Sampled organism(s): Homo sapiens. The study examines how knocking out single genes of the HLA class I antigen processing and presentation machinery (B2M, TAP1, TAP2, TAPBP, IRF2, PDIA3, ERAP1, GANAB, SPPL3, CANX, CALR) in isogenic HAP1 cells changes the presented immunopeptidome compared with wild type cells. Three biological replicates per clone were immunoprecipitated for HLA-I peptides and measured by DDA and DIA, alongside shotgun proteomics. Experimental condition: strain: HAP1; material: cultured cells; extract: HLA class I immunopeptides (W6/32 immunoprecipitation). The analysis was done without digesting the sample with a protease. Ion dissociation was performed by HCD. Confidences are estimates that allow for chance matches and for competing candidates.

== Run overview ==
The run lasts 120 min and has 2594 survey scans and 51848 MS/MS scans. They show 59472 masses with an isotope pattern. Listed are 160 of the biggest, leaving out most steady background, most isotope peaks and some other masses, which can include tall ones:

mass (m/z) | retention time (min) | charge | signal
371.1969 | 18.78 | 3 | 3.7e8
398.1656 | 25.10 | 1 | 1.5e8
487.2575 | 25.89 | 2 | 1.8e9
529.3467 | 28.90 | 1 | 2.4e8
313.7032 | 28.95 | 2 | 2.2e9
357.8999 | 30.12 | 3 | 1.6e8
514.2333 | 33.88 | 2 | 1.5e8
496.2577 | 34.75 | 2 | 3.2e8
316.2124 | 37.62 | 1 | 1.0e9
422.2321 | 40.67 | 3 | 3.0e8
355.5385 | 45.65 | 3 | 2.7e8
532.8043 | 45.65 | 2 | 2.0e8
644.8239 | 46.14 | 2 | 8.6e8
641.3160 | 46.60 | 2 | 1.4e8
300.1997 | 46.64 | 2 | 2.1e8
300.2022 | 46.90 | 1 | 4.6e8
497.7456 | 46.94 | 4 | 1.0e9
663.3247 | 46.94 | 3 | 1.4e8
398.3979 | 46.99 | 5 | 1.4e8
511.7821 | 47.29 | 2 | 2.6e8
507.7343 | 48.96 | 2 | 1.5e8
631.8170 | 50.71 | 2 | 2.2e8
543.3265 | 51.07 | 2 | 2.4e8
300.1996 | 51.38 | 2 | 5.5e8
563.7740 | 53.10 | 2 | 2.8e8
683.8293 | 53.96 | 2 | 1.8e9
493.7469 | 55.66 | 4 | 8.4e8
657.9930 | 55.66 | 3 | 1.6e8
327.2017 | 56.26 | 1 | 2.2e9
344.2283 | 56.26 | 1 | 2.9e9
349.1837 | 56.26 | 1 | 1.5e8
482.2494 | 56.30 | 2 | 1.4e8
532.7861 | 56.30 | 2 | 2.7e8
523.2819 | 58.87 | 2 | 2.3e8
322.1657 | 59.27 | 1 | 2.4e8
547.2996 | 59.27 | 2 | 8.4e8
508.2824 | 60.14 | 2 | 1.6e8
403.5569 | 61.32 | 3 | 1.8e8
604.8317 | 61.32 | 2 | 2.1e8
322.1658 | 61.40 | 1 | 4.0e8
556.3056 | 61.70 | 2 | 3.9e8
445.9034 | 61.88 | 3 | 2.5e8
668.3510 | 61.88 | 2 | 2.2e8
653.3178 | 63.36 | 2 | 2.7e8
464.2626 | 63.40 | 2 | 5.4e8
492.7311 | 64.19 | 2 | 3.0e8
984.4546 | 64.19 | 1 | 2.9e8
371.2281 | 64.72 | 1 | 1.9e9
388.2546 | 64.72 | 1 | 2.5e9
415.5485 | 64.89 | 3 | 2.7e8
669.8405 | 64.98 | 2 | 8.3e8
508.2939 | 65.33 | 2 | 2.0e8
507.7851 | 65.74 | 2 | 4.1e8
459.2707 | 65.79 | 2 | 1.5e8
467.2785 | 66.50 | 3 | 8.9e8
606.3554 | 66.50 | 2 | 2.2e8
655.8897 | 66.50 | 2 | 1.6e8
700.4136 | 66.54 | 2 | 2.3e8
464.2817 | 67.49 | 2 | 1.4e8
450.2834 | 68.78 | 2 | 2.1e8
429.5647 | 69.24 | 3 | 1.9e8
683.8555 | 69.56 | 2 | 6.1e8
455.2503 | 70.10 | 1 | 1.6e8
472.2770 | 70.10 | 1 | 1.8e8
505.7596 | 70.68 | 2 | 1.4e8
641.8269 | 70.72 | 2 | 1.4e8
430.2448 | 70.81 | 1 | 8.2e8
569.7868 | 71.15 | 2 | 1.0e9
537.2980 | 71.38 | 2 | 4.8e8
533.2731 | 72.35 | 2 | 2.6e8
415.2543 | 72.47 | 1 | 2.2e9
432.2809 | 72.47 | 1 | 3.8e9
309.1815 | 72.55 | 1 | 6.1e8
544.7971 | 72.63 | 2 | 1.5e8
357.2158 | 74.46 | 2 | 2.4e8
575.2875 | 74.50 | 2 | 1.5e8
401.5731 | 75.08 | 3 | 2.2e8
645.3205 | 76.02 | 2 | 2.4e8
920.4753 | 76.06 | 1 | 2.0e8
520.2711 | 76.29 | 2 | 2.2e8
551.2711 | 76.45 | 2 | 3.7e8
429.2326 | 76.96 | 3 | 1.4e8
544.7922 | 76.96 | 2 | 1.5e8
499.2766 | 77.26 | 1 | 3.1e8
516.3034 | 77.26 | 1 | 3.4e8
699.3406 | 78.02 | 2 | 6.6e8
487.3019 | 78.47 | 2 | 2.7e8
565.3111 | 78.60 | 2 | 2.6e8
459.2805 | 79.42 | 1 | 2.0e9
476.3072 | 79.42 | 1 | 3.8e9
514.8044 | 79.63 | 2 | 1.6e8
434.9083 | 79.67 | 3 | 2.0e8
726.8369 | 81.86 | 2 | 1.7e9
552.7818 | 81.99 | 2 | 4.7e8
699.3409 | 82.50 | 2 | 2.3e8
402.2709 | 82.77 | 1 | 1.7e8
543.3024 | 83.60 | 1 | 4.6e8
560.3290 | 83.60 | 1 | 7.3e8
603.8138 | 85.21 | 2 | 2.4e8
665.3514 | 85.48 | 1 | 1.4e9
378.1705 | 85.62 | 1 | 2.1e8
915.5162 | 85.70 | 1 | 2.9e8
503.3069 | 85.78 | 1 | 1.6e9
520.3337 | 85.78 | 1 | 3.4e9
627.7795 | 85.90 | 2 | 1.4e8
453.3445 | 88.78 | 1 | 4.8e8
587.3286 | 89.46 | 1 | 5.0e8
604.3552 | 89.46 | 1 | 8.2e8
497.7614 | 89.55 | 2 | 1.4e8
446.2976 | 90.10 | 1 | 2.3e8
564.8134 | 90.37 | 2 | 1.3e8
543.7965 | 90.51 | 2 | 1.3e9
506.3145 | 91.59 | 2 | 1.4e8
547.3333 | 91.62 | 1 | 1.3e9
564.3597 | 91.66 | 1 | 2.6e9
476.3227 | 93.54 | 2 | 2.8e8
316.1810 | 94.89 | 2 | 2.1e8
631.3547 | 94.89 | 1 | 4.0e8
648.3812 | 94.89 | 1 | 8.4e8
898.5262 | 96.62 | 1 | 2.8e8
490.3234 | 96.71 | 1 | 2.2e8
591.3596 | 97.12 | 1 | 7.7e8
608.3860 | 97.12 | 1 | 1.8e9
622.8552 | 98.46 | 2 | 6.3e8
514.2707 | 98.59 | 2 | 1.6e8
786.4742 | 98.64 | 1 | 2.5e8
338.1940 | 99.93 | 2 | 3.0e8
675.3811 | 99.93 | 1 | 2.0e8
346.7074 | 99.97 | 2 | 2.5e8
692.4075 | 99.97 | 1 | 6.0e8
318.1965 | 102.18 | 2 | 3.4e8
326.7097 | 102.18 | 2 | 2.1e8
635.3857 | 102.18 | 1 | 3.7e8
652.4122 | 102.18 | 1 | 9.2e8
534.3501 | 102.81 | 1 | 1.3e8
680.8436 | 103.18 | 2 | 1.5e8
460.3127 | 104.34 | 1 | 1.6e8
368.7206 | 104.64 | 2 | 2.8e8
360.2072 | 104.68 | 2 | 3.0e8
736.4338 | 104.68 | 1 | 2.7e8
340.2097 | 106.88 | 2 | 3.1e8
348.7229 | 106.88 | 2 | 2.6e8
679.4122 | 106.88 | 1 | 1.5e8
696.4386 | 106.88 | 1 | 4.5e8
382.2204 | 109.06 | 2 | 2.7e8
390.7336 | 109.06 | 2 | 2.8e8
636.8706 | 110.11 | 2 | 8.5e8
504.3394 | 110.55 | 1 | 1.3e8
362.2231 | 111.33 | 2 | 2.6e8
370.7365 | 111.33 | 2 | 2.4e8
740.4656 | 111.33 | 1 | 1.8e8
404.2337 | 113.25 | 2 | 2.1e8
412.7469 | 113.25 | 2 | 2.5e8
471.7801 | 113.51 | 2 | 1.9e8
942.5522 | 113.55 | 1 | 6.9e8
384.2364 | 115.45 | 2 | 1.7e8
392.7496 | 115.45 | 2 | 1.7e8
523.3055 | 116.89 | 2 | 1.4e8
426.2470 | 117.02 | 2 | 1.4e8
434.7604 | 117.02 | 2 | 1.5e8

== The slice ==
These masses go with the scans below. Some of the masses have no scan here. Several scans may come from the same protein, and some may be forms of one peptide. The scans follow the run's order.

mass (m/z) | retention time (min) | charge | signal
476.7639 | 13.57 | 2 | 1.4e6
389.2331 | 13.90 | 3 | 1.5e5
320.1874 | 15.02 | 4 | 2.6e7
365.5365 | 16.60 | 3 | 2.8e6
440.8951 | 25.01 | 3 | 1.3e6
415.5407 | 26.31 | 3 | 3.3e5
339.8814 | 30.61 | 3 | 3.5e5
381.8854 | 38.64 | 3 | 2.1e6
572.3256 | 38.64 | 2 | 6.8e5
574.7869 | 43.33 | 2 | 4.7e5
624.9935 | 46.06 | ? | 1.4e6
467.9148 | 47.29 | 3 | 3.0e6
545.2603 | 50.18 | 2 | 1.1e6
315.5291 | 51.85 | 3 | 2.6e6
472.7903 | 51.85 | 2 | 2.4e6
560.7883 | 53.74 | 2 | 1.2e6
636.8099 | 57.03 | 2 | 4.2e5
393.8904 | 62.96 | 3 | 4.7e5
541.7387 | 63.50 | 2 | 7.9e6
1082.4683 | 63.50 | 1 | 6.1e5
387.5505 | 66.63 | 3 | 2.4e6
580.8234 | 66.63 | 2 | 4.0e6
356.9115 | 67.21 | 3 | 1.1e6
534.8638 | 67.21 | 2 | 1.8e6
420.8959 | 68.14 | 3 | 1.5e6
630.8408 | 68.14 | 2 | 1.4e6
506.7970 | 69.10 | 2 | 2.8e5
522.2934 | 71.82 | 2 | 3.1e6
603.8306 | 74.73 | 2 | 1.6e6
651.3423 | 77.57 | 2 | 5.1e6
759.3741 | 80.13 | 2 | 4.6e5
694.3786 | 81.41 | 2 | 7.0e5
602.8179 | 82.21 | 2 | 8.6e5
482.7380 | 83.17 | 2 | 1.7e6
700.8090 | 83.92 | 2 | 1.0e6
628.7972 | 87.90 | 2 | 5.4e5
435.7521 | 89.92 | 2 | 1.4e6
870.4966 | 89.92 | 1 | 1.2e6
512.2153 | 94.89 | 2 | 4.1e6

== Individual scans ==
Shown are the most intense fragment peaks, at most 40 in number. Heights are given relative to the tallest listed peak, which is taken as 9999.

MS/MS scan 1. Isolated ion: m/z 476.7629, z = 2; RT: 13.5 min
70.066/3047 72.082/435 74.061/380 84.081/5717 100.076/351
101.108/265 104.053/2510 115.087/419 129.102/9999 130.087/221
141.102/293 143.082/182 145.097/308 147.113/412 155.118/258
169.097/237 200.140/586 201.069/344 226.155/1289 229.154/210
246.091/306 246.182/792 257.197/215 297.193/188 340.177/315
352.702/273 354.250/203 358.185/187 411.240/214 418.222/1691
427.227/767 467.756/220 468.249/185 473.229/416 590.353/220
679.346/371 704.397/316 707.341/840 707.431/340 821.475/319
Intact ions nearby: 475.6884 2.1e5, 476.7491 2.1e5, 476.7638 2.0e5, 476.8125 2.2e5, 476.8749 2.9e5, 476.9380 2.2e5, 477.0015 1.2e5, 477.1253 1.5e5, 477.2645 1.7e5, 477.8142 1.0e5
Marked peaks: immonium P at 70.066, immonium V at 72.082, immonium K-NH3 at 84.081, y1-H2O at 100.076, immonium K at 101.108, immonium M at 104.053, y2-NH3 at 229.154, b2 at 246.091, y2 at 246.182, y7++ at 411.240, b7++ at 418.222, precursor-H2O++ at 467.756, precursor-NH3++ at 468.249, b4 at 473.229, a6 at 679.346, b6 at 707.341, y6 at 707.431, y7 at 821.475
Sequences that fit:
#1 MNARPHKV, 85%
#2 other, 15%
Protein: Heterogeneous nuclear ribonucleoprotein A1 (HNRNPA1, P09651) (or a close relative)

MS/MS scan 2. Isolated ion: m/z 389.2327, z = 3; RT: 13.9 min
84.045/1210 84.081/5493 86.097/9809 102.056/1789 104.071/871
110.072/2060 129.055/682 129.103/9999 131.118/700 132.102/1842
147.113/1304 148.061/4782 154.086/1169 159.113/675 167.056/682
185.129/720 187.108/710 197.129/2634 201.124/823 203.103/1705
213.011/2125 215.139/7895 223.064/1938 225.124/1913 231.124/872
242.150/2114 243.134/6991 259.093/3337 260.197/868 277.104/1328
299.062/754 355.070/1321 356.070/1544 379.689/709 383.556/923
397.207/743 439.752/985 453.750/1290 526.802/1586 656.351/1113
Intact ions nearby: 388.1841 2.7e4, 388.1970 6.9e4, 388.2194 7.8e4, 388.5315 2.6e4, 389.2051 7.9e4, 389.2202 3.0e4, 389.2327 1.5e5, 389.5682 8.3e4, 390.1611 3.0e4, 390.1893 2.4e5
Marked peaks: immonium E-H2O at 84.045, immonium K-NH3 at 84.081, immonium L/I at 86.097, immonium E at 102.056, immonium H at 110.072, y1 at 132.102, y2 at 260.197, precursor-NH3+++ at 383.556, b6++ at 397.207, b7++ at 453.750, b5 at 656.351
Sequences that fit:
#1 REQNKHIKL, 98%
Protein: Coiled-coil domain-containing protein 15 (CCDC15, Q0P6D6)

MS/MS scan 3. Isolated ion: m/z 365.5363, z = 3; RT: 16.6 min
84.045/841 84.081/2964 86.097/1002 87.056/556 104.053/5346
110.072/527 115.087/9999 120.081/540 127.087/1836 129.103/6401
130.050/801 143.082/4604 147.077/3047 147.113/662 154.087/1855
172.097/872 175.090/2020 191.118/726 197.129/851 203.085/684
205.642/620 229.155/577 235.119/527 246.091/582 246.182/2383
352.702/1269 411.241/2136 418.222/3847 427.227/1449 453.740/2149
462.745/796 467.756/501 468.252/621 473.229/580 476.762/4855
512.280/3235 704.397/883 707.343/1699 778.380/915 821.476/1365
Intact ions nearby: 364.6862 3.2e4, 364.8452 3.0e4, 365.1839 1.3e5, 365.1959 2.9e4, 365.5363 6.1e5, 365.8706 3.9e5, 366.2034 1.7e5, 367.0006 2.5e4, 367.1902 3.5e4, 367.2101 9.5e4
Compared with scan 1, the neutral mass is about 142.08 Da heavier. Shared peaks include scan 1's y2, y7 and y7++.
Marked peaks: immonium K-NH3 at 84.081, immonium N at 87.056, immonium M at 104.053, immonium H at 110.072, a2 at 115.087, b2 at 143.082, int. AM-CO at 175.090, int. AM at 203.085, y2-NH3 at 229.155, int. PH at 235.119, int. MN at 246.091, y2 at 246.182, y7++ at 411.241, y8-NH3++ at 468.252, int. MNAR at 473.229, y8++ at 476.762, y9++ at 512.280, y7 at 821.476
Sequences that fit:
#1 AAMNARPHKV, 90%
Protein: Heterogeneous nuclear ribonucleoprotein A1 (HNRNPA1, P09651) (or a close relative)

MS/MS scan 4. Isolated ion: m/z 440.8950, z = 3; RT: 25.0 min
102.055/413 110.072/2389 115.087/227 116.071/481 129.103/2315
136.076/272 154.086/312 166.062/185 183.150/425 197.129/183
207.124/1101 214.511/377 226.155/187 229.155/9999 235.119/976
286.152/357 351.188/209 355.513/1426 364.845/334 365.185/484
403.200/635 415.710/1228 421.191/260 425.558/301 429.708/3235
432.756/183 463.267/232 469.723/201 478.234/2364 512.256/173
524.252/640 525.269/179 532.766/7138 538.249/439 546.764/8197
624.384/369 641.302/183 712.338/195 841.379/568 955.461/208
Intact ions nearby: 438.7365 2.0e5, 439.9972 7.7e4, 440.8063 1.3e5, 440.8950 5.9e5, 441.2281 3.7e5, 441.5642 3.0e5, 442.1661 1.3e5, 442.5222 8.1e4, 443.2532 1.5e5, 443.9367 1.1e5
Marked peaks: immonium E at 102.055, immonium H at 110.072, int. PH-CO at 207.124, y2 at 229.155, int. PH at 235.119, b2 at 286.152, b6++ at 365.185, b7-NH3++ at 421.191, b7++ at 429.708, y4 at 463.267, b8-NH3++ at 469.723, b8++ at 478.234, b4-NH3 at 512.256, b9-NH3++ at 538.249, b9++ at 546.764, b5-NH3 at 641.302, b6-NH3 at 712.338, b7-NH3 at 841.379, b8 at 955.461
Sequences that fit:
#1 RESREAEPHPL, 99%
Protein: Protein arginine N-methyltransferase 7 (PRMT7, Q9NVM4)

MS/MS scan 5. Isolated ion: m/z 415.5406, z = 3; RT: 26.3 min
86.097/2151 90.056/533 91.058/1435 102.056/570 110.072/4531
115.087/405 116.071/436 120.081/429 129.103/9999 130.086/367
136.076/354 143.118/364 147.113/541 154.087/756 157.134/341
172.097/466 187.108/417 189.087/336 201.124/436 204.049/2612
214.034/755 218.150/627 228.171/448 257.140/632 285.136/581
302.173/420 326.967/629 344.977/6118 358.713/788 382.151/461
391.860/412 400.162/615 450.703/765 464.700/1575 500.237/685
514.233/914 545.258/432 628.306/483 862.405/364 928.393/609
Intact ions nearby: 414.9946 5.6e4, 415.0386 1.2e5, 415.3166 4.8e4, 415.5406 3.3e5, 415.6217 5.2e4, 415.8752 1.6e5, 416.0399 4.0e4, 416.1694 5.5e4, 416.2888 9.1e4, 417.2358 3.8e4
Marked peaks: y1 at 90.056, immonium E at 102.056, immonium H at 110.072, immonium F at 120.081, y2-NH3 at 201.124, y2 at 218.150, a2 at 257.140, b2 at 285.136, b3-H2O at 382.151, b3 at 400.162, b8++ at 464.700, b9++ at 514.233, b8 at 928.393
Sequences that fit:
#1 HFDERDGAVKA, 99%
Protein: Heterogeneous nuclear ribonucleoprotein Q (SYNCRIP, O60506)

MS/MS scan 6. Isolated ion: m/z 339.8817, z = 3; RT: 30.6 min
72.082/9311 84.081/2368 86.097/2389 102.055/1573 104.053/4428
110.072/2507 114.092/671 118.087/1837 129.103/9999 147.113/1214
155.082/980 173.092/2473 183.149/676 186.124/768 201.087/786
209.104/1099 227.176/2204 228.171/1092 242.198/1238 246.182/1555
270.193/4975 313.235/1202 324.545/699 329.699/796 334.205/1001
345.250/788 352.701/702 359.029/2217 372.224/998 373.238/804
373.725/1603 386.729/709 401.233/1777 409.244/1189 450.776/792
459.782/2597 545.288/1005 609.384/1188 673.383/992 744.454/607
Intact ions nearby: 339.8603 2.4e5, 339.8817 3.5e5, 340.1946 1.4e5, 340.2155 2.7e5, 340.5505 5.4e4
Marked peaks: immonium V at 72.082, immonium K-NH3 at 84.081, immonium L/I at 86.097, immonium M at 104.053, y1 at 118.087, int. GK at 186.124, y2-H2O at 228.171, a2 at 242.198, y2 at 246.182, b2 at 270.193, precursor-NH3+++ at 334.205, y3 at 345.250, int. SGKV at 372.224, a3 at 373.238, b7++ at 386.729, b3 at 401.233, b8++ at 450.776, b5 at 545.288, b6 at 673.383
Sequences that fit:
#1 RLMSGKVKV, 99%
Protein: Heterogeneous nuclear ribonucleoprotein Q (SYNCRIP, O60506) (or a close relative)

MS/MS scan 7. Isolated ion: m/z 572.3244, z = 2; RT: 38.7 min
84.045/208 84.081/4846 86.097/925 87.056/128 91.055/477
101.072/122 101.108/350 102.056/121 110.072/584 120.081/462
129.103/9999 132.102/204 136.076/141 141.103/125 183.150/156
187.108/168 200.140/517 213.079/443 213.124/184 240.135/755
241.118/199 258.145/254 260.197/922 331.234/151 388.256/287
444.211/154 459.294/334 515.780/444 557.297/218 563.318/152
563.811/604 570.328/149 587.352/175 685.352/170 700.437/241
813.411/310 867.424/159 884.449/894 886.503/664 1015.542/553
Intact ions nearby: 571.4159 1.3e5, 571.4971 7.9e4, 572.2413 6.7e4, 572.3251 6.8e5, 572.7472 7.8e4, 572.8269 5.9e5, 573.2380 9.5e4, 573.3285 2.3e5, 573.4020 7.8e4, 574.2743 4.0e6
Marked peaks: immonium E-H2O at 84.045, immonium K-NH3 at 84.081, immonium L/I at 86.097, immonium Q at 101.072, a1 at 101.108, immonium E at 102.056, y1 at 132.102, b2-H2O at 240.135, b2-NH3 at 241.118, b2 at 258.145, y2 at 260.197, y3 at 331.234, y4 at 388.256, b4 at 444.211, y5 at 459.294, b5 at 557.297, precursor-H2O++ at 563.318, precursor-NH3++ at 563.811, y6-NH3 at 570.328, y6 at 587.352, b6 at 685.352, y7 at 700.437, b8 at 813.411, b9-NH3 at 867.424, b9 at 884.449, y9 at 886.503, y10 at 1015.542
Sequences that fit:
#1 KEGEIQAGAKL, 99%
Protein: Cytoplasmic dynein 1 intermediate chain 2 (DYNC1I2, Q13409)

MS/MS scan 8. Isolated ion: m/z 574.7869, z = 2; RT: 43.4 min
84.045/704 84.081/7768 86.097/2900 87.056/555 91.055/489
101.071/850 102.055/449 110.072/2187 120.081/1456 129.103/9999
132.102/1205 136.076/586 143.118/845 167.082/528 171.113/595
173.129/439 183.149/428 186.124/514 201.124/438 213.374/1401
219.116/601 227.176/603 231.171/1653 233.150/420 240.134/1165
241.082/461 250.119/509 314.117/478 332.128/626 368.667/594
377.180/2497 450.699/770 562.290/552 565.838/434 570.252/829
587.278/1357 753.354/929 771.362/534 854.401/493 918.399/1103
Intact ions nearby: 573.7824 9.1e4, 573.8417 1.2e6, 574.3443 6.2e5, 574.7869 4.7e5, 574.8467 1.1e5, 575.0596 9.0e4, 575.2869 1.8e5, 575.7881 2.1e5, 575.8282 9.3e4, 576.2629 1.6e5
Marked peaks: immonium E-H2O at 84.045, immonium K-NH3 at 84.081, immonium L/I at 86.097, immonium N at 87.056, immonium Q at 101.071, immonium E at 102.055, y1 at 132.102, y2 at 231.171, b2-H2O at 240.134, int. PSM[Oxidation]-H2O at 314.117, int. PSM[Oxidation] at 332.128, b7-H2O++ at 377.180, b8-H2O++ at 450.699, y5 at 562.290, b5-NH3 at 570.252, b5 at 587.278, b7-H2O at 753.354, b7 at 771.362, b8-CH4SO at 854.401, b8 at 918.399
Sequences that fit:
#1 KEQSNPSM[Oxidation]VL, 90%
Protein: Rho-associated protein kinase 1 (ROCK1, Q13464)

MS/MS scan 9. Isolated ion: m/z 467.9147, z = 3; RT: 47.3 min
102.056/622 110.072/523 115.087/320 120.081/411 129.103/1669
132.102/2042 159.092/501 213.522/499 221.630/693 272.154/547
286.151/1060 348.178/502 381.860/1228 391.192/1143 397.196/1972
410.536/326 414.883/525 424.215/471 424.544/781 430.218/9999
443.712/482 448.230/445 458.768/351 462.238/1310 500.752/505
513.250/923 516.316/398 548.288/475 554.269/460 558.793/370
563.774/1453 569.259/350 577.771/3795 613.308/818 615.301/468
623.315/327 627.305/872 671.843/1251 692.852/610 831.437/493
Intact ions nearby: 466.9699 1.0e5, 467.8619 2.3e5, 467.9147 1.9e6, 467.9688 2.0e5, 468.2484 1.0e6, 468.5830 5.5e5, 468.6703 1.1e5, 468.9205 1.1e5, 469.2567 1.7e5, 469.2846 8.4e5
Marked peaks: immonium E at 102.056, y1 at 132.102, immonium W at 159.092, b3++ at 221.630, b2 at 286.151, b6++ at 443.712, precursor-NH3+++ at 462.238, b7-NH3++ at 513.250, y4 at 516.316, b4-NH3 at 554.269, y8++ at 558.793, b8-NH3++ at 577.771, y9++ at 623.315, b9-NH3++ at 627.305, y6 at 831.437
Sequences that fit:
#1 REREWEREVL, 99%
Protein: Paired amphipathic helix protein Sin3a (SIN3A, Q96ST3)

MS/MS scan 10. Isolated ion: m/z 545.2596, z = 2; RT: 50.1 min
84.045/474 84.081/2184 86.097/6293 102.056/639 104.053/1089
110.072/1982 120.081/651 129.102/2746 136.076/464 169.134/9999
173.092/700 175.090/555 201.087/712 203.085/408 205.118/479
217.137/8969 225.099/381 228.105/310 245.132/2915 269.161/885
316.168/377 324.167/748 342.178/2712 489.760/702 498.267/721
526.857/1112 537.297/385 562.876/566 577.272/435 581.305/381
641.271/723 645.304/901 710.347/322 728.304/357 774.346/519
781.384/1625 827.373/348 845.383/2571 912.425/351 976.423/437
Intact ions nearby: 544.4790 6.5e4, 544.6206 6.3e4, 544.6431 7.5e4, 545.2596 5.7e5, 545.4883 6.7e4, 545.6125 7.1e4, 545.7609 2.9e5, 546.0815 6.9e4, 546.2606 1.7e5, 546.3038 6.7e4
Marked peaks: immonium E-H2O at 84.045, immonium L/I at 86.097, immonium E at 102.056, immonium M at 104.053, immonium H at 110.072, int. AE-CO at 173.092, int. MA-CO at 175.090, int. AE at 201.087, int. MA at 203.085, y2 at 205.118, a2 at 217.137, int. HS at 225.099, b2 at 245.132, b3 at 316.168, y3-H2O at 324.167, y3 at 342.178, y5 at 498.267, y6-CH4SO at 581.305, y6 at 645.304, y7-CH4SO at 710.347, y7 at 774.346, y8-CH4SO at 781.384, y8-H2O at 827.373, y8 at 845.383, y9-CH4SO at 912.425, y9 at 976.423
Sequences that fit:
#1 LMAEM[Oxidation]GVHSV, 99%
Protein: Uridine-cytidine kinase-like 1 (UCKL1, Q9NWZ5)

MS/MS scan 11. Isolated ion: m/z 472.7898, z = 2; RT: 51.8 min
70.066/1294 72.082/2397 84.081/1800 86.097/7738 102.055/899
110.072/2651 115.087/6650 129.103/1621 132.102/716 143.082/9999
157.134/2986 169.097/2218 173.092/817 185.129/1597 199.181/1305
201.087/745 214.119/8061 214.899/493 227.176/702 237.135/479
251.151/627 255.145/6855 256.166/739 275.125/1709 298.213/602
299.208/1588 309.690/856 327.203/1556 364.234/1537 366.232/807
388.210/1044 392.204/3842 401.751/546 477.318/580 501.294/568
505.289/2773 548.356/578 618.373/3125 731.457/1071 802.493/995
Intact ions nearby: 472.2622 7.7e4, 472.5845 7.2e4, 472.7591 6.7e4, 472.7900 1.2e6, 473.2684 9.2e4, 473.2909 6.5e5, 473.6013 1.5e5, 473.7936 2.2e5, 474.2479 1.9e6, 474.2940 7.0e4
Marked peaks: immonium V at 72.082, immonium L/I at 86.097, immonium H at 110.072, a2 at 115.087, b2 at 143.082, int. AL-CO at 157.134, int. AL at 185.129, int. LI-CO at 199.181, b3 at 214.119, int. LI at 227.176, y2-H2O at 237.135, int. IH at 251.151, y2 at 255.145, int. AAL at 256.166, int. HH at 275.125, int. ALI at 298.213, a4 at 299.208, y5++ at 309.690, b4 at 327.203, int. IIH at 364.234, y6++ at 366.232, int. IHH at 388.210, y3 at 392.204, y7++ at 401.751, int. LIIH at 477.318, int. IIHH at 501.294, y4 at 505.289, y5 at 618.373, y6 at 731.457, y7 at 802.493
Sequences that fit:
#1 AAALIIHHV, 99%
Protein: Paired amphipathic helix protein Sin3a (SIN3A, Q96ST3)

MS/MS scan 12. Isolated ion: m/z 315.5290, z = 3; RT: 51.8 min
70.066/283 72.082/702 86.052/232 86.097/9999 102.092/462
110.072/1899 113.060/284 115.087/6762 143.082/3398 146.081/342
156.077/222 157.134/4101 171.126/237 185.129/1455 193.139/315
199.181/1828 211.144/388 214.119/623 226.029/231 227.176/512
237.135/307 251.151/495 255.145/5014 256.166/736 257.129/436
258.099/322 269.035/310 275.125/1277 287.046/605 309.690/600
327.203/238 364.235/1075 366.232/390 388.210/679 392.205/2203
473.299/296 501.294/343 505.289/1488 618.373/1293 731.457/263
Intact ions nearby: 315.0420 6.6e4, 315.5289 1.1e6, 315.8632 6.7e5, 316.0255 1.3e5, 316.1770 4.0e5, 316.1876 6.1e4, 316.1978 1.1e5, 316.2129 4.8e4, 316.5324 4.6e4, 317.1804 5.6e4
Same neutral mass as scan 11, in a different charge state and at about the same time. The peaks in common include scan 11's b4, y2, y3, y4, y5, y5++, y6 and y6++.
Marked peaks: immonium V at 72.082, immonium L/I at 86.097, immonium H at 110.072, a2 at 115.087, b2 at 143.082, int. AL-CO at 157.134, int. AL at 185.129, int. LI-CO at 199.181, b3 at 214.119, int. LI at 227.176, y2-H2O at 237.135, int. IH at 251.151, y2 at 255.145, int. AAL at 256.166, int. HH at 275.125, y5++ at 309.690, b4 at 327.203, int. IIH at 364.235, y6++ at 366.232, int. IHH at 388.210, y3 at 392.205, int. IIHH at 501.294, y4 at 505.289, y5 at 618.373, y6 at 731.457
Sequences that fit:
#1 AAALIIHHV, 99%
Protein: Paired amphipathic helix protein Sin3a (SIN3A, Q96ST3)

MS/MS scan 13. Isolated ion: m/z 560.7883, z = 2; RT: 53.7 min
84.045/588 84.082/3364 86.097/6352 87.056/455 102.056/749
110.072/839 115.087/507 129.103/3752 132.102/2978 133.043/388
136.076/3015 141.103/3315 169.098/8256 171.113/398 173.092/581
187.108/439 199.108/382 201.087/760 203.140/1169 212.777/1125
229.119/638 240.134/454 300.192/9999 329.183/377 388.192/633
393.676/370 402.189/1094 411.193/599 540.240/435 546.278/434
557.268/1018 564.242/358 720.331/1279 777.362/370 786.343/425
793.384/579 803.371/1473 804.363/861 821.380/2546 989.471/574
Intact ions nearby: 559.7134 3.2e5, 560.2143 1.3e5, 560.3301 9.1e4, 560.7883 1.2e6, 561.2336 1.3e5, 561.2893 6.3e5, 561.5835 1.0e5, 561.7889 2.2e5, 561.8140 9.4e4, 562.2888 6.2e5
Marked peaks: immonium E-H2O at 84.045, immonium K-NH3 at 84.082, immonium L/I at 86.097, immonium N at 87.056, immonium E at 102.056, y1 at 132.102, immonium Y at 136.076, int. PA-CO at 141.103, int. PA at 169.098, int. TP-CO at 171.113, int. EA-CO at 173.092, int. TP at 199.108, int. EA at 201.087, y2 at 203.140, b2-H2O at 240.134, y3 at 300.192, b3 at 329.183, b8-H2O++ at 402.189, b8++ at 411.193, b6-NH3 at 540.240, b6 at 557.268, b7 at 720.331, a8 at 793.384, b8-H2O at 803.371, b8 at 821.380, b10 at 989.471
Sequences that fit:
#1 KEAGGNYTPAL, 99%
Protein: Paired amphipathic helix protein Sin3a (SIN3A, Q96ST3)

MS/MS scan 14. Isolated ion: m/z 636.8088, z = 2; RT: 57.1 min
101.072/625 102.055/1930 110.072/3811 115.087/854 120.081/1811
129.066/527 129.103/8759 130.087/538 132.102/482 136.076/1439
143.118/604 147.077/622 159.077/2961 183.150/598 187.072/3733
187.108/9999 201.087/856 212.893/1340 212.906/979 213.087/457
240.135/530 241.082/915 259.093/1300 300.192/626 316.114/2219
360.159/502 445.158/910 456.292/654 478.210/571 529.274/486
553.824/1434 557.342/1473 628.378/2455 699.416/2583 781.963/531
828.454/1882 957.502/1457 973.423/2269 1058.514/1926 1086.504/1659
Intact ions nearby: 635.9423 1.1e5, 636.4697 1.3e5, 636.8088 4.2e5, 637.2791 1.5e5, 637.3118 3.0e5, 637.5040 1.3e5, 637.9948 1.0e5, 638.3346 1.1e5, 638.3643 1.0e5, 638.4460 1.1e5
Marked peaks: immonium E at 102.055, a2 at 159.077, b2 at 187.072, y2 at 187.108, int. AE at 201.087, int. EE-H2O at 241.082, int. EE at 259.093, y3 at 300.192, b3 at 316.114, b4 at 445.158, y4 at 456.292, b9-H2O++ at 478.210, y5 at 557.342, y6 at 628.378, y7 at 699.416, y8 at 828.454, y9 at 957.502, b9 at 973.423, a10 at 1058.514, b10 at 1086.504
Sequences that fit:
#1 DAEEEAATRIPA, 99%
Protein: Cytoplasmic dynein 1 intermediate chain 2 (DYNC1I2, Q13409)

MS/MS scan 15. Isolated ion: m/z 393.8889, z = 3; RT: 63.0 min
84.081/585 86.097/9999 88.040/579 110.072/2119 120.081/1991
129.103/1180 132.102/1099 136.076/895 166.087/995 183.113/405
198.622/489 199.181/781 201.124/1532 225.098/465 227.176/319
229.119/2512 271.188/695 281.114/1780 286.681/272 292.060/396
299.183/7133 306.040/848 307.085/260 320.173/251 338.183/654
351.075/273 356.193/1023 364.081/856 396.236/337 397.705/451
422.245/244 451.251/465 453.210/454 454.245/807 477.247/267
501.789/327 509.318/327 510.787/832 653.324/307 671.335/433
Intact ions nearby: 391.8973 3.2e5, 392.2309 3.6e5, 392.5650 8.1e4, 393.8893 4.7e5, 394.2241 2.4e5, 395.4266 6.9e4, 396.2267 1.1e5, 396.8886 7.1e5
Marked peaks: immonium L/I at 86.097, immonium D at 88.040, immonium H at 110.072, y1 at 132.102, b4++ at 198.622, y2-H2O at 201.124, int. HS at 225.098, int. LD at 229.119, a3 at 271.188, b3 at 299.183, y3-H2O at 338.183, y3 at 356.193, b4 at 396.236, int. DSIH at 453.210, b5 at 509.318, y6-H2O at 653.324, y6 at 671.335
Sequences that fit:
#1 RAAPLDSIHSL, 99%
Protein: Fatty acid synthase (FASN, P49327)

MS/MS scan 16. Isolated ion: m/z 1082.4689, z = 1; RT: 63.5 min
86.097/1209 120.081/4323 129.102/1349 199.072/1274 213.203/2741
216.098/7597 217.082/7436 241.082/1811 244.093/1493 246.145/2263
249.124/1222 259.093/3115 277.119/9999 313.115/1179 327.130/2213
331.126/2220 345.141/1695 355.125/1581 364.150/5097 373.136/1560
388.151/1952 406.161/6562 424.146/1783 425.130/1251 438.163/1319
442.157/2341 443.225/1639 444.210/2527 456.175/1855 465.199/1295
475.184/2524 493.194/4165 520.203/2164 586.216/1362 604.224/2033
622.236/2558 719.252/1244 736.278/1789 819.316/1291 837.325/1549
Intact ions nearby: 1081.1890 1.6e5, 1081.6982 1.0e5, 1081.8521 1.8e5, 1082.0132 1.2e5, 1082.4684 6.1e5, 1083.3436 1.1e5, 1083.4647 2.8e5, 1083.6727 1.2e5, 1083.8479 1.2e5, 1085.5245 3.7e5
Marked peaks: immonium L/I at 86.097, immonium F at 120.081, b2 at 217.082, y2 at 246.145, int. ENT-H2O at 327.130, int. ENT at 345.141, int. EEN-H2O at 355.125, b3 at 364.150, int. EEN at 373.136, int. EFE-H2O at 388.151, int. EFE at 406.161, y4-H2O at 443.225, y4-NH3 at 444.210, a4 at 465.199, b4-H2O at 475.184, b4 at 493.194, int. FEEN at 520.203, b5-H2O at 604.224, b5 at 622.236, b6-NH3 at 719.252, b6 at 736.278, b7-H2O at 819.316, b7 at 837.325
Sequences that fit:
#1 SEFEENTNL, 99%
Protein: Swi5-dependent recombination DNA repair protein 1 homolog (SFR1, Q86XK3)

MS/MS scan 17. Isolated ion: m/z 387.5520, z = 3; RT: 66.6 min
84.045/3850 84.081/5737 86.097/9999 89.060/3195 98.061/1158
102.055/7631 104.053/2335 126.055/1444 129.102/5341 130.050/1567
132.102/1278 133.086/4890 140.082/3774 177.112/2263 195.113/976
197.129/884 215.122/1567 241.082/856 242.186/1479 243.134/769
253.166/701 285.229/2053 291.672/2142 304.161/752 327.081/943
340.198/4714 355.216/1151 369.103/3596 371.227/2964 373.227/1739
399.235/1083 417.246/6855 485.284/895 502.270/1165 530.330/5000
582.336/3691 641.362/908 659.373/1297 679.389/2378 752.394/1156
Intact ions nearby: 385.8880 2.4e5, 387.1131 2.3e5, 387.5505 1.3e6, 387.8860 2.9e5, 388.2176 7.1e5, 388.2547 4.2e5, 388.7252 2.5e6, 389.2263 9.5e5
Marked peaks: immonium E-H2O at 84.045, immonium K-NH3 at 84.081, immonium L/I at 86.097, immonium E at 102.055, immonium M at 104.053, y1 at 132.102, b2 at 242.186, y2-H2O at 243.134, b3-H2O at 355.216, b3 at 373.227, y3-H2O at 399.235, y3 at 417.246, b4 at 502.270, y4 at 530.330, y5-H2O at 641.362, y5 at 659.373
Sequences that fit:
#1 KLMEEIREL, 99%
Protein: Zinc finger protein 644 (ZNF644, Q9H582)

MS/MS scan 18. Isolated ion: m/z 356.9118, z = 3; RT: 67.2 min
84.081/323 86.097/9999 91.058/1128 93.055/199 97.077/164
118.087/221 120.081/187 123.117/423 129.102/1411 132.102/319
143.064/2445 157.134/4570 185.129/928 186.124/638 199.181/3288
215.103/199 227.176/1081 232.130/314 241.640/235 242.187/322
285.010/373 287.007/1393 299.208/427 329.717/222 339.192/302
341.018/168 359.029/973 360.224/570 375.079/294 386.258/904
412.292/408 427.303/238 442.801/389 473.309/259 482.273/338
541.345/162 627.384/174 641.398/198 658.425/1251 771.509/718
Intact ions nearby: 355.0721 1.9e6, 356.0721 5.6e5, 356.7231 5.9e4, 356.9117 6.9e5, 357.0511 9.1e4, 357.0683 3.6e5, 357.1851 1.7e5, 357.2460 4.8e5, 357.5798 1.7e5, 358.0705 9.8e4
Marked peaks: immonium K-NH3 at 84.081, immonium L/I at 86.097, y1 at 118.087, a2 at 157.134, b2 at 185.129, int. GK at 186.124, int. LI-CO at 199.181, y2-NH3 at 215.103, int. LI at 227.176, y2 at 232.130, int. KI at 242.187, int. LGK at 299.208, y6++ at 329.717, y3 at 360.224, y7++ at 386.258, int. ILGK at 412.292, int. GKIK at 427.303, y8++ at 442.801, y4 at 473.309, y6-NH3 at 641.398, y6 at 658.425, y7 at 771.509
Sequences that fit:
#1 ALILGKIKNV, 99%
Protein: S-methyl-5'-thioadenosine phosphorylase (MTAP, Q13126)

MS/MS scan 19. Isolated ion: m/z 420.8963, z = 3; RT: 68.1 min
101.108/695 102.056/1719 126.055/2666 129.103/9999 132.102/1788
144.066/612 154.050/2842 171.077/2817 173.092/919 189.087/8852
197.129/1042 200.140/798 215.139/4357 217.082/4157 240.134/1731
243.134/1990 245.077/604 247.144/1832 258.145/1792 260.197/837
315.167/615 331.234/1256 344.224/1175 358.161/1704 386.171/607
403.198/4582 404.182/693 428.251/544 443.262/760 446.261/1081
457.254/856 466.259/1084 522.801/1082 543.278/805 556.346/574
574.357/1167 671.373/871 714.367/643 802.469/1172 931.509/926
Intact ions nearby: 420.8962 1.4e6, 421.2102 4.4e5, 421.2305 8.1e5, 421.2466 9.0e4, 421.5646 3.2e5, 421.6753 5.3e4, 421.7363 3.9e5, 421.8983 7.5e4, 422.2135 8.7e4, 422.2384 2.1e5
Marked peaks: immonium K at 101.108, immonium E at 102.056, y1 at 132.102, a2 at 189.087, b2 at 217.082, y2 at 260.197, int. KDA at 315.167, y3 at 331.234, y6++ at 344.224, int. LED at 358.161, y4-H2O at 428.251, int. KDAK at 443.262, y4 at 446.261, y8-H2O++ at 457.254, y8++ at 466.259, y9++ at 522.801, y5-H2O at 556.346, y5 at 574.357, y7 at 802.469, y8 at 931.509
Sequences that fit:
#1 SELEDLKDAKL, 99%
Protein: SWI/SNF-related matrix-associated actin-dependent regulator of chromatin subfamily A containing DEAD/H box 1 (SMARCAD1, Q9H4L7)

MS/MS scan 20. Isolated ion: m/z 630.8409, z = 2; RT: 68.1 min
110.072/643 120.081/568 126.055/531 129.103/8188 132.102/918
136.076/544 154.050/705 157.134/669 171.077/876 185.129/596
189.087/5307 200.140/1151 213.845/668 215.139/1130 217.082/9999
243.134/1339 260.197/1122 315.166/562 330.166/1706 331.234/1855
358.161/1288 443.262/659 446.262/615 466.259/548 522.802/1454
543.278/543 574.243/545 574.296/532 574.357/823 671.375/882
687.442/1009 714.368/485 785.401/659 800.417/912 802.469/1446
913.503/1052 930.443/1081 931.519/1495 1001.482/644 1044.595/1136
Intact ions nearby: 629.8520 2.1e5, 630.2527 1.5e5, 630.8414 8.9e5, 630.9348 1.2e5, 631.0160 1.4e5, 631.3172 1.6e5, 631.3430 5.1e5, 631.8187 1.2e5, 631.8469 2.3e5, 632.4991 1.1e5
Same neutral mass as scan 19, at another charge and at about the same time. Recurring here: scan 19's y2, y3, y4, y5, y7, y8, y8++ and y9++.
Marked peaks: y1 at 132.102, a2 at 189.087, int. AK at 200.140, int. EL-CO at 215.139, b2 at 217.082, int. EL at 243.134, y2 at 260.197, int. KDA at 315.166, b3 at 330.166, y3 at 331.234, int. LED at 358.161, int. KDAK at 443.262, y4 at 446.262, y8++ at 466.259, y9++ at 522.802, y5 at 574.357, y6 at 687.442, y7 at 802.469, y8-H2O at 913.503, b8 at 930.443, y8 at 931.519, b9 at 1001.482, y9 at 1044.595
Sequences that fit:
#1 SELEDLKDAKL, 99%
Protein: SWI/SNF-related matrix-associated actin-dependent regulator of chromatin subfamily A containing DEAD/H box 1 (SMARCAD1, Q9H4L7)

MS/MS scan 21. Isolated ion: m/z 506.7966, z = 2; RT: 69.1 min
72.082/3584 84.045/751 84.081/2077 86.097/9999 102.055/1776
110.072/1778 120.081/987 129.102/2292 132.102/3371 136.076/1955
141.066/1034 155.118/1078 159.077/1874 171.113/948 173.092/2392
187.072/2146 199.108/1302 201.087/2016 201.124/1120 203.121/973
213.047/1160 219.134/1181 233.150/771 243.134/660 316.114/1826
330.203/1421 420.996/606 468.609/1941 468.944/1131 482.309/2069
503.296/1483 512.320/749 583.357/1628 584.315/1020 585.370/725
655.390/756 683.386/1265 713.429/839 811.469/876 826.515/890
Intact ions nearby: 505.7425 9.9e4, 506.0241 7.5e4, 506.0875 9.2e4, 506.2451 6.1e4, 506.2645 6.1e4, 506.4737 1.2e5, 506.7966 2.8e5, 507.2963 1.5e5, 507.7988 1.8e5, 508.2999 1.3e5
Marked peaks: immonium V at 72.082, immonium E-H2O at 84.045, immonium L/I at 86.097, immonium E at 102.055, y1 at 132.102, a2 at 159.077, int. PT-CO at 171.113, b2 at 187.072, int. PT at 199.108, y2 at 233.150, int. EL at 243.134, y3 at 330.203, b5 at 584.315, y5 at 585.370, a6 at 655.390, b6 at 683.386, y6 at 713.429, y7 at 826.515
Sequences that fit:
#1 GELQRVPTL, 99%
Protein: RNA polymerase II-associated protein 1 (RPAP1, Q9BWH6)

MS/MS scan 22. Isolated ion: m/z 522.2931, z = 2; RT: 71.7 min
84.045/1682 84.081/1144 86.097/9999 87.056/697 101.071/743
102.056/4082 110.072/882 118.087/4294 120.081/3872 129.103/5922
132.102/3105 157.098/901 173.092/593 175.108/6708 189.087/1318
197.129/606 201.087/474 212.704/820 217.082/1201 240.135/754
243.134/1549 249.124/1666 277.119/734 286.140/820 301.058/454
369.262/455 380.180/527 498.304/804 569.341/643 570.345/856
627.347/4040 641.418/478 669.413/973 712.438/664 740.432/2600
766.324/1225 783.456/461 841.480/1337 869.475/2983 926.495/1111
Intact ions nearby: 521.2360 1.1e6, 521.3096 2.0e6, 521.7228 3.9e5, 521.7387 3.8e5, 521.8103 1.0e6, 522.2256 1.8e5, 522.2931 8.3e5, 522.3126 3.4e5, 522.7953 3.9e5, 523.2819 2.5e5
Marked peaks: immonium E-H2O at 84.045, immonium L/I at 86.097, immonium E at 102.056, y1 at 118.087, y2-H2O at 157.098, y2 at 175.108, int. LE at 243.134, y3-H2O at 286.140, b3 at 369.262, b4 at 498.304, b5 at 627.347, a6 at 712.438, b6 at 740.432, a7 at 841.480, b7 at 869.475, b8 at 926.495
Sequences that fit:
#1 RVLEELEGV, 95%
Protein: Phosphatidylinositol 4-kinase alpha (PI4KA, P42356)

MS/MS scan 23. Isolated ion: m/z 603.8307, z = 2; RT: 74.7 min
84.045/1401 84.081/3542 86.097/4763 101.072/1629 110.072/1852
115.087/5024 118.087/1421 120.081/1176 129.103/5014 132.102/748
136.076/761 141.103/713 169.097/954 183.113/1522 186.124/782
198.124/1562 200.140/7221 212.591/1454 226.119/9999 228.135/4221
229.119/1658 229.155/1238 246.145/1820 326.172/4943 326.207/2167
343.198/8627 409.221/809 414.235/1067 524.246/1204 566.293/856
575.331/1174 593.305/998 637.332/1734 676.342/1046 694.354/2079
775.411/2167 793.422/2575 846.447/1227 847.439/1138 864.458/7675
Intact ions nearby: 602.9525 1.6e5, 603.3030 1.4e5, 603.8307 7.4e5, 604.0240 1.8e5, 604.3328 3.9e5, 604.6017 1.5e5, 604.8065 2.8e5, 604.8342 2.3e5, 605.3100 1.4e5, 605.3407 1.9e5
Marked peaks: immonium Q-NH3 at 84.045, immonium L/I at 86.097, immonium Q at 101.072, immonium H at 110.072, y1 at 118.087, int. AP-CO at 141.103, int. AP at 169.097, int. PQ-CO at 198.124, a2 at 200.140, int. PQ at 226.119, b2 at 228.135, y2-NH3 at 229.119, y2 at 246.145, y3-NH3 at 326.172, y3 at 343.198, int. HTVA at 409.221, y4 at 414.235, b5 at 593.305, b6-H2O at 676.342, b6 at 694.354, b7-H2O at 775.411, b7 at 793.422, b8-H2O at 846.447, b8-NH3 at 847.439, b8 at 864.458
Sequences that fit:
#1 NLIDHTVAPQV, 99%
Protein: Band 4.1-like protein 5 (EPB41L5, Q9HCM4)

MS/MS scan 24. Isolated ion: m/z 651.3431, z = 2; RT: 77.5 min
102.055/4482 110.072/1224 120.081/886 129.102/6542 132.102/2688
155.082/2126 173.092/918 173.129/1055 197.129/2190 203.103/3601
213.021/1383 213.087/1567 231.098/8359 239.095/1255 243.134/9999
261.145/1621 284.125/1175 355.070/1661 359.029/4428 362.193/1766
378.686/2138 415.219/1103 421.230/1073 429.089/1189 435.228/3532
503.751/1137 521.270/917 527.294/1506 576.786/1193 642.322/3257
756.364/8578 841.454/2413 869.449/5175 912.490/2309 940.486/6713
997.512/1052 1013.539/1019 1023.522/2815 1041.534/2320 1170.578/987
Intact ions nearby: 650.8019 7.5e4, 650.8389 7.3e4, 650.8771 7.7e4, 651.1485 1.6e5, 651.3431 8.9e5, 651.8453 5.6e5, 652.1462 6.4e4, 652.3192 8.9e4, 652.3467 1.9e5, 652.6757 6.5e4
Marked peaks: immonium E at 102.055, y1 at 132.102, int. AT-H2O at 155.082, int. AT at 173.092, int. TE-CO at 203.103, int. TE-H2O at 213.087, int. TE at 231.098, y2-H2O at 243.134, y2 at 261.145, y3 at 362.193, b6++ at 378.686, y4-H2O at 415.219, b7++ at 435.228, b9++ at 521.270, b4 at 527.294, b10-H2O++ at 576.786, b5 at 642.322, b6 at 756.364, a7 at 841.454, b7 at 869.449, a8 at 912.490, b8 at 940.486, a9 at 1013.539, b9-H2O at 1023.522, b9 at 1041.534, b10 at 1170.578
Sequences that fit:
#1 REQIDNLATEL, 99%
Protein: SNARE-associated protein Snapin (SNAPIN, O95295)

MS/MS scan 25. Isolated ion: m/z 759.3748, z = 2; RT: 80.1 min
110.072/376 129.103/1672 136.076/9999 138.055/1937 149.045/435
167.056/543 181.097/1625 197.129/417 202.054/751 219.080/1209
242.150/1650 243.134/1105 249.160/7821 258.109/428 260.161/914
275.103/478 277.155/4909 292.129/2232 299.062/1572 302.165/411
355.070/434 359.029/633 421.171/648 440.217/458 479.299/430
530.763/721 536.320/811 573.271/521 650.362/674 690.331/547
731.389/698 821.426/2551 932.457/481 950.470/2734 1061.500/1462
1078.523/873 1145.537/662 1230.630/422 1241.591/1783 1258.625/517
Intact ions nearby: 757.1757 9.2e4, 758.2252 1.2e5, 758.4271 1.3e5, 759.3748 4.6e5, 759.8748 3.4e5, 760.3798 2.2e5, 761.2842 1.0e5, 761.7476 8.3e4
Marked peaks: immonium H at 110.072, immonium Y at 136.076, a2 at 249.160, int. QE at 258.109, b2 at 277.155, int. YQ at 292.129, int. YQE at 421.171, b3 at 440.217, y4 at 479.299, y10-H2O++ at 530.763, y5 at 536.320, y6 at 650.362, y8 at 821.426, y9-H2O at 932.457, y9 at 950.470, y10-NH3 at 1061.500, y10 at 1078.523, y11 at 1241.591
Sequences that fit:
#1 YLYQEGNNGPHLI, 99%
Protein: SWI/SNF-related matrix-associated actin-dependent regulator of chromatin subfamily A containing DEAD/H box 1 (SMARCAD1, Q9H4L7)

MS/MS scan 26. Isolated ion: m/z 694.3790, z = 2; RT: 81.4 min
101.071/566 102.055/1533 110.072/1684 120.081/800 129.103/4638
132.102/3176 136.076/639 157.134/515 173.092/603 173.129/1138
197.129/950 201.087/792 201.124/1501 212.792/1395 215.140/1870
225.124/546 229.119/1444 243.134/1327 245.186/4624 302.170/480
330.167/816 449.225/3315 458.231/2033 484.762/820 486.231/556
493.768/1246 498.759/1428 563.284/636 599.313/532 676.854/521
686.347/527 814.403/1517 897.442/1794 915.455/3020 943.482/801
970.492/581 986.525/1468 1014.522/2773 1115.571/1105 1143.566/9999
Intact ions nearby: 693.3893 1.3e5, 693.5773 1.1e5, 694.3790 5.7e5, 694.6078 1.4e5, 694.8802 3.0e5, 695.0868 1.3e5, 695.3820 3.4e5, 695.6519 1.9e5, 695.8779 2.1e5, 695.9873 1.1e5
Marked peaks: immonium Q at 101.071, immonium E at 102.055, y1 at 132.102, a2 at 173.092, int. IS-CO at 173.129, b2 at 201.087, int. IS at 201.124, int. EI-CO at 215.140, int. EI-H2O at 225.124, int. VE at 229.119, int. EI at 243.134, y2 at 245.186, int. TVE at 330.167, b8-H2O++ at 449.225, b8++ at 458.231, b4 at 486.231, b9-H2O++ at 498.759, b10-H2O++ at 563.284, b5 at 599.313, b6 at 686.347, b7 at 814.403, b8-H2O at 897.442, b8 at 915.455, a9 at 986.525, b9 at 1014.522, a10 at 1115.571, b10 at 1143.566
Sequences that fit:
#1 AEERISQTVEIL, 99%
Protein: Septin-5 (SEPTIN5, Q99719)

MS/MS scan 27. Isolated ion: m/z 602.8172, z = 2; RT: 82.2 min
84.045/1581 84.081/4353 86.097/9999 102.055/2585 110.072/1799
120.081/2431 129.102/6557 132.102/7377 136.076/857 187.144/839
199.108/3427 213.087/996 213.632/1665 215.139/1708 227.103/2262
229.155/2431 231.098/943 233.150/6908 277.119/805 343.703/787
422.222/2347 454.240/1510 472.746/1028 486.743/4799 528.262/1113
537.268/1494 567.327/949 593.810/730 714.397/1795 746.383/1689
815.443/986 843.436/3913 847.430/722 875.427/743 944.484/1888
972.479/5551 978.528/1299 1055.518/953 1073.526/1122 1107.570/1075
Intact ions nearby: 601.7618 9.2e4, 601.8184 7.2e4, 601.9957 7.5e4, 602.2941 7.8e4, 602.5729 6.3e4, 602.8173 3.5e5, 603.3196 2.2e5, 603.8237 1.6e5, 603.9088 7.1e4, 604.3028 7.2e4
Marked peaks: immonium E-H2O at 84.045, immonium L/I at 86.097, immonium E at 102.055, immonium F at 120.081, y1 at 132.102, a2 at 199.108, int. ET-H2O at 213.087, y2-H2O at 215.139, b2 at 227.103, int. ET at 231.098, y2 at 233.150, int. FE at 277.119, b7++ at 422.222, b4 at 454.240, b8++ at 486.743, b9-H2O++ at 528.262, b9++ at 537.268, b5 at 567.327, precursor-H2O++ at 593.810, b6 at 714.397, a7 at 815.443, b7 at 843.436, a8 at 944.484, b8 at 972.479, y8 at 978.528, b9-H2O at 1055.518, b9 at 1073.526, y9 at 1107.570
Sequences that fit:
#1 PEARIFEETL, 99%
Protein: BTB/POZ domain-containing adapter for CUL3-mediated RhoA degradation protein 1 (KCTD13, Q8WZ19)

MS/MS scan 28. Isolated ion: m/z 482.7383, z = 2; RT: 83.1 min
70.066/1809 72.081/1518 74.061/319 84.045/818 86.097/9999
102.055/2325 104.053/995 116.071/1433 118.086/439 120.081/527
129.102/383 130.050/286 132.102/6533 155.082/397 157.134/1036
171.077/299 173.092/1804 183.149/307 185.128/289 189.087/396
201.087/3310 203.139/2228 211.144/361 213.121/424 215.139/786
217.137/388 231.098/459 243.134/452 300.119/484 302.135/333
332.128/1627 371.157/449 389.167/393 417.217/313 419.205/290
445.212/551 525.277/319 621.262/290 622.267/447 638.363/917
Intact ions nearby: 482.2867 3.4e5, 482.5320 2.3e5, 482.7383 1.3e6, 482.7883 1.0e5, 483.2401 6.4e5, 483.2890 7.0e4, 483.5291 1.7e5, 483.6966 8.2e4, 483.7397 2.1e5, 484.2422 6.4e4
Marked peaks: immonium T at 74.061, immonium E-H2O at 84.045, immonium L/I at 86.097, immonium E at 102.055, immonium M at 104.053, y1 at 132.102, int. ST-H2O at 171.077, a2 at 173.092, y2-H2O at 185.128, int. ST at 189.087, b2 at 201.087, y2 at 203.139, int. TE at 231.098, int. TEA at 302.135, b3 at 332.128, int. STEA at 389.167, a4 at 417.217, b4 at 445.212
Sequences that fit:
#1 AEMLSTEAL, 99%
Protein: RNA polymerase II-associated protein 1 (RPAP1, Q9BWH6)

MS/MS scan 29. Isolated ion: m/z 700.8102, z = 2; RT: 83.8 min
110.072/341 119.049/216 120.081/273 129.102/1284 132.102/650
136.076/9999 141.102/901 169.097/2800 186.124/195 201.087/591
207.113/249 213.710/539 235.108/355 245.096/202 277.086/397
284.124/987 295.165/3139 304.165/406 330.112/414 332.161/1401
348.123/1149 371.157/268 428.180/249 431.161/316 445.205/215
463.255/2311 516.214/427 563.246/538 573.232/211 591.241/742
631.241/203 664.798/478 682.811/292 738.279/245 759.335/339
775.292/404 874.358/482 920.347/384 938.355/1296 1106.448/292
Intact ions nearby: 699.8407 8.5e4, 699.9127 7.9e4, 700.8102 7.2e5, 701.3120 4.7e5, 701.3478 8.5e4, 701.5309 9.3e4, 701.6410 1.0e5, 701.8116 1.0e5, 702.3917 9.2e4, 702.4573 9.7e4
Marked peaks: y1 at 132.102, immonium Y at 136.076, int. PA-CO at 141.102, int. PA at 169.097, b2 at 201.087, int. AY-CO at 207.113, int. AY at 235.108, int. M[Oxidation]P at 245.096, int. EM[Oxidation] at 277.086, b3-CH4SO at 284.124, y2 at 295.165, b3-H2O at 330.112, int. YPA at 332.161, b3 at 348.123, int. PADS at 371.157, int. PADSG at 428.180, int. M[Oxidation]PAD at 431.161, y4 at 463.255, b5 at 516.214, int. PADSGY at 591.241, b6 at 631.241, b8 at 775.292, b9-CH4SO at 874.358, b9-H2O at 920.347, b9 at 938.355, b11 at 1106.448
Sequences that fit:
#1 AEM[Oxidation]PADSGYPAYL, 99%
Protein: V-type proton ATPase catalytic subunit A (ATP6V1A, P38606)

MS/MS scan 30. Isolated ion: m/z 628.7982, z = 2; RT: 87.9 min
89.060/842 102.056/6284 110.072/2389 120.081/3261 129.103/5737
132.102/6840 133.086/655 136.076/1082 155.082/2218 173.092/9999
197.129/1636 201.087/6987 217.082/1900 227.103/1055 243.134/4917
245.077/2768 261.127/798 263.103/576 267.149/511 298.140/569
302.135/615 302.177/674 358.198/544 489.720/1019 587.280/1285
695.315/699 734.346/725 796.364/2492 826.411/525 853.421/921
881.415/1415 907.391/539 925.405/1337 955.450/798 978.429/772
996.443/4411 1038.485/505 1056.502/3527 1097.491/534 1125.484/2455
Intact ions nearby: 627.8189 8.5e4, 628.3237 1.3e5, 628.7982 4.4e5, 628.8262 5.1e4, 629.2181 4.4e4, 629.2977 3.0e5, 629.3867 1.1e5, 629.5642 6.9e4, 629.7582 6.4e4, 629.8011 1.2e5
Marked peaks: immonium E at 102.056, immonium F at 120.081, y1 at 132.102, a2 at 173.092, b2 at 201.087, int. DE-CO at 217.082, y2-H2O at 243.134, int. DE at 245.077, int. FD at 263.103, b3 at 302.135, b8-H2O++ at 489.720, b5 at 587.280, b6 at 734.346, y6 at 826.411, a7 at 853.421, b7 at 881.415, y7 at 955.450, b8-H2O at 978.429, b8 at 996.443, y8-H2O at 1038.485, y8 at 1056.502, a9 at 1097.491, b9 at 1125.484
Sequences that fit:
#1 AETERFFDEL, 99%
Protein: M-phase phosphoprotein 9 (MPHOSPH9, Q99550)

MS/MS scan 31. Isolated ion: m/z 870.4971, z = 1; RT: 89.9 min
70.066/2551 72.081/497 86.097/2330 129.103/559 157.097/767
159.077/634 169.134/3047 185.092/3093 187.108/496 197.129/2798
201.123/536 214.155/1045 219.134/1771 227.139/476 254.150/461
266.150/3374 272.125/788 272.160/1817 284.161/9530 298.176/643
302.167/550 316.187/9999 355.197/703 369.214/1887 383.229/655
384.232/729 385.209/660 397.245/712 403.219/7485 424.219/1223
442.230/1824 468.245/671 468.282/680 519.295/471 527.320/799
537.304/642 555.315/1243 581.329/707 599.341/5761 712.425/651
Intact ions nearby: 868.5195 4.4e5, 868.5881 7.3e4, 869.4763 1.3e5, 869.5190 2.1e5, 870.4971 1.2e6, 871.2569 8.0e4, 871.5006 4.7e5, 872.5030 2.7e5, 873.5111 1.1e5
Marked peaks: immonium P at 70.066, immonium V at 72.081, immonium L/I at 86.097, int. SP-CO at 157.097, b2 at 159.077, int. PV-CO at 169.134, int. SP at 185.092, int. VS at 187.108, int. PV at 197.129, y2-H2O at 201.123, y2 at 219.134, int. PVS-H2O at 266.150, int. SPS at 272.125, b3 at 272.160, int. PVS at 284.161, y3-H2O at 298.176, y3 at 316.187, b4 at 369.214, y4-H2O at 385.209, int. LPVS at 397.245, y4 at 403.219, int. PVSPS at 468.245, b5 at 468.282, a6 at 527.320, b6-H2O at 537.304, b6 at 555.315, y6-H2O at 581.329, y6 at 599.341, y7 at 712.425
Sequences that fit:
#1 SALPVSPSI, 99%
Protein: Band 4.1-like protein 5 (EPB41L5, Q9HCM4)

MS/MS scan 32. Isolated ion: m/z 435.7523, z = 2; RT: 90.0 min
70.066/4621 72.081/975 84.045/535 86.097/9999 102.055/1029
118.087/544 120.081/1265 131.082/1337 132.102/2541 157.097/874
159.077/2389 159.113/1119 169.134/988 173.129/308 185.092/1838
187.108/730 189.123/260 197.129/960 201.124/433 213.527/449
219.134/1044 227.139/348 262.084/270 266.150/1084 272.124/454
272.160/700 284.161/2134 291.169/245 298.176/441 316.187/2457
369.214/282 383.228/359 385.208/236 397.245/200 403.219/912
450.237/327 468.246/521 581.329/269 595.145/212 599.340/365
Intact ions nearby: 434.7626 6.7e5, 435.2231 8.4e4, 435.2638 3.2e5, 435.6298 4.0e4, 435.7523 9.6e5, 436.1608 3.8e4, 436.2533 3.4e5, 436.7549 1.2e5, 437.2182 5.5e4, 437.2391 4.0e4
Same neutral mass as scan 31, at another charge and at about the same time. Recurring here: scan 31's b2, b3, b4, y2, y3, y4 and y6.
Marked peaks: immonium P at 70.066, immonium V at 72.081, immonium L/I at 86.097, a2 at 131.082, y1 at 132.102, int. SP-CO at 157.097, b2 at 159.077, int. VS-CO at 159.113, int. PV-CO at 169.134, int. SP at 185.092, int. VS at 187.108, int. PV at 197.129, y2-H2O at 201.124, y2 at 219.134, int. PVS-H2O at 266.150, int. SPS at 272.124, b3 at 272.160, int. PVS at 284.161, y3-H2O at 298.176, y3 at 316.187, b4 at 369.214, y4-H2O at 385.208, int. LPVS at 397.245, y4 at 403.219, int. PVSPS at 468.246, y6-H2O at 581.329, y6 at 599.340
Sequences that fit:
#1 SALPVSPSI, 99%
Protein: Band 4.1-like protein 5 (EPB41L5, Q9HCM4)

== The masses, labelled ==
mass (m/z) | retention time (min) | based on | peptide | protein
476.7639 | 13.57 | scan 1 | MNARPHKV | HNRNPA1 (or a close relative)
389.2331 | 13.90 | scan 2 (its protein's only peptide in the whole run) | REQNKHIKL | CCDC15 (rests on one peptide)
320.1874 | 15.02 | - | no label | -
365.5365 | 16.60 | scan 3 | AAMNARPHKV | HNRNPA1 (or a close relative)
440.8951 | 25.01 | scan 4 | RESREAEPHPL | PRMT7
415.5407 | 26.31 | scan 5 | HFDERDGAVKA | SYNCRIP
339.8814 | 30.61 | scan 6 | RLMSGKVKV | SYNCRIP (or a close relative)
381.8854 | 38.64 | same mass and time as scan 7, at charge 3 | KEGEIQAGAKL | DYNC1I2
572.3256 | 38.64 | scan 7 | KEGEIQAGAKL | DYNC1I2
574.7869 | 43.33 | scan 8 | KEQSNPSM[Oxidation]VL | ROCK1
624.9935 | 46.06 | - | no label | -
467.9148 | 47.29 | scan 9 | REREWEREVL | SIN3A
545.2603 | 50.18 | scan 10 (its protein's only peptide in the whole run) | LMAEM[Oxidation]GVHSV | UCKL1 (rests on one peptide)
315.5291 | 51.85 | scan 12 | AAALIIHHV | SIN3A
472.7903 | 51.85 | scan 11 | AAALIIHHV | SIN3A
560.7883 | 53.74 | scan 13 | KEAGGNYTPAL | SIN3A
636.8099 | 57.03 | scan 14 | DAEEEAATRIPA | DYNC1I2
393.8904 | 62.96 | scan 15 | RAAPLDSIHSL | FASN
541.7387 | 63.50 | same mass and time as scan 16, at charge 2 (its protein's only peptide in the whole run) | SEFEENTNL | SFR1 (rests on one peptide)
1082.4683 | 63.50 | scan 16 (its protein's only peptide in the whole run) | SEFEENTNL | SFR1 (rests on one peptide)
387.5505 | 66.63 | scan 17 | KLMEEIREL | ZNF644
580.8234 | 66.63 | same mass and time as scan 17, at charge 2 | KLMEEIREL | ZNF644
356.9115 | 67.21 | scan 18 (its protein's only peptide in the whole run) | ALILGKIKNV | MTAP (rests on one peptide)
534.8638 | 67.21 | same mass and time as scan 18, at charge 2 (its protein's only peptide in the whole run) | ALILGKIKNV | MTAP (rests on one peptide)
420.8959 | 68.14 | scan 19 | SELEDLKDAKL | SMARCAD1
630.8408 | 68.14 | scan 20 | SELEDLKDAKL | SMARCAD1
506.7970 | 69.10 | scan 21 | GELQRVPTL | RPAP1
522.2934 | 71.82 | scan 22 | RVLEELEGV | PI4KA
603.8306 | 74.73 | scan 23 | NLIDHTVAPQV | EPB41L5
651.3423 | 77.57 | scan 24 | REQIDNLATEL | SNAPIN
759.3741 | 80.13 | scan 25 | YLYQEGNNGPHLI | SMARCAD1
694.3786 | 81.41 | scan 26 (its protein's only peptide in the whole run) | AEERISQTVEIL | SEPTIN5 (rests on one peptide)
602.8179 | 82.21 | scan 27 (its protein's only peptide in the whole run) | PEARIFEETL | KCTD13 (rests on one peptide)
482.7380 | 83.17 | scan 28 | AEMLSTEAL | RPAP1
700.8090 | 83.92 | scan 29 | AEM[Oxidation]PADSGYPAYL | ATP6V1A
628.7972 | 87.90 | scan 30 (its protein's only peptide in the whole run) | AETERFFDEL | MPHOSPH9 (rests on one peptide)
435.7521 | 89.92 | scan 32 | SALPVSPSI | EPB41L5
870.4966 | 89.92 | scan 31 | SALPVSPSI | EPB41L5
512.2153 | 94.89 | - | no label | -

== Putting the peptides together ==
- Scans 1 and 3: 2 peptides of Heterogeneous nuclear ribonucleoprotein A1 (HNRNPA1, P09651). These scans cover residues 70-79 of its 372 residues. Each could also come from a close relative.
- Scans 5 and 6: 2 peptides of Heterogeneous nuclear ribonucleoprotein Q (SYNCRIP, O60506). These scans cover residues 305-313 and 377-387 of its 623 residues. 1 of the peptides could also come from a close relative.
- Scans 7 and 14: 2 peptides of Cytoplasmic dynein 1 intermediate chain 2 (DYNC1I2, Q13409). These scans cover residues 255-265 and 627-638 of its 638 residues.
- Scans 9, 11, 12 and 13: 3 peptides of Paired amphipathic helix protein Sin3a (SIN3A, Q96ST3). These scans cover residues 343-353, 790-798 and 922-931 of its 1273 residues.
- Scans 19, 20 and 25: 2 peptides of SWI/SNF-related matrix-associated actin-dependent regulator of chromatin subfamily A containing DEAD/H box 1 (SMARCAD1, Q9H4L7). These scans cover residues 152-162 and 538-550 of its 1026 residues.
- Scans 21 and 28: 2 peptides of RNA polymerase II-associated protein 1 (RPAP1, Q9BWH6). These scans cover residues 667-675 and 1079-1087 of its 1393 residues.
- Scans 23, 31 and 32: 2 peptides of Band 4.1-like protein 5 (EPB41L5, Q9HCM4). These scans cover residues 413-421 and 645-655 of its 733 residues.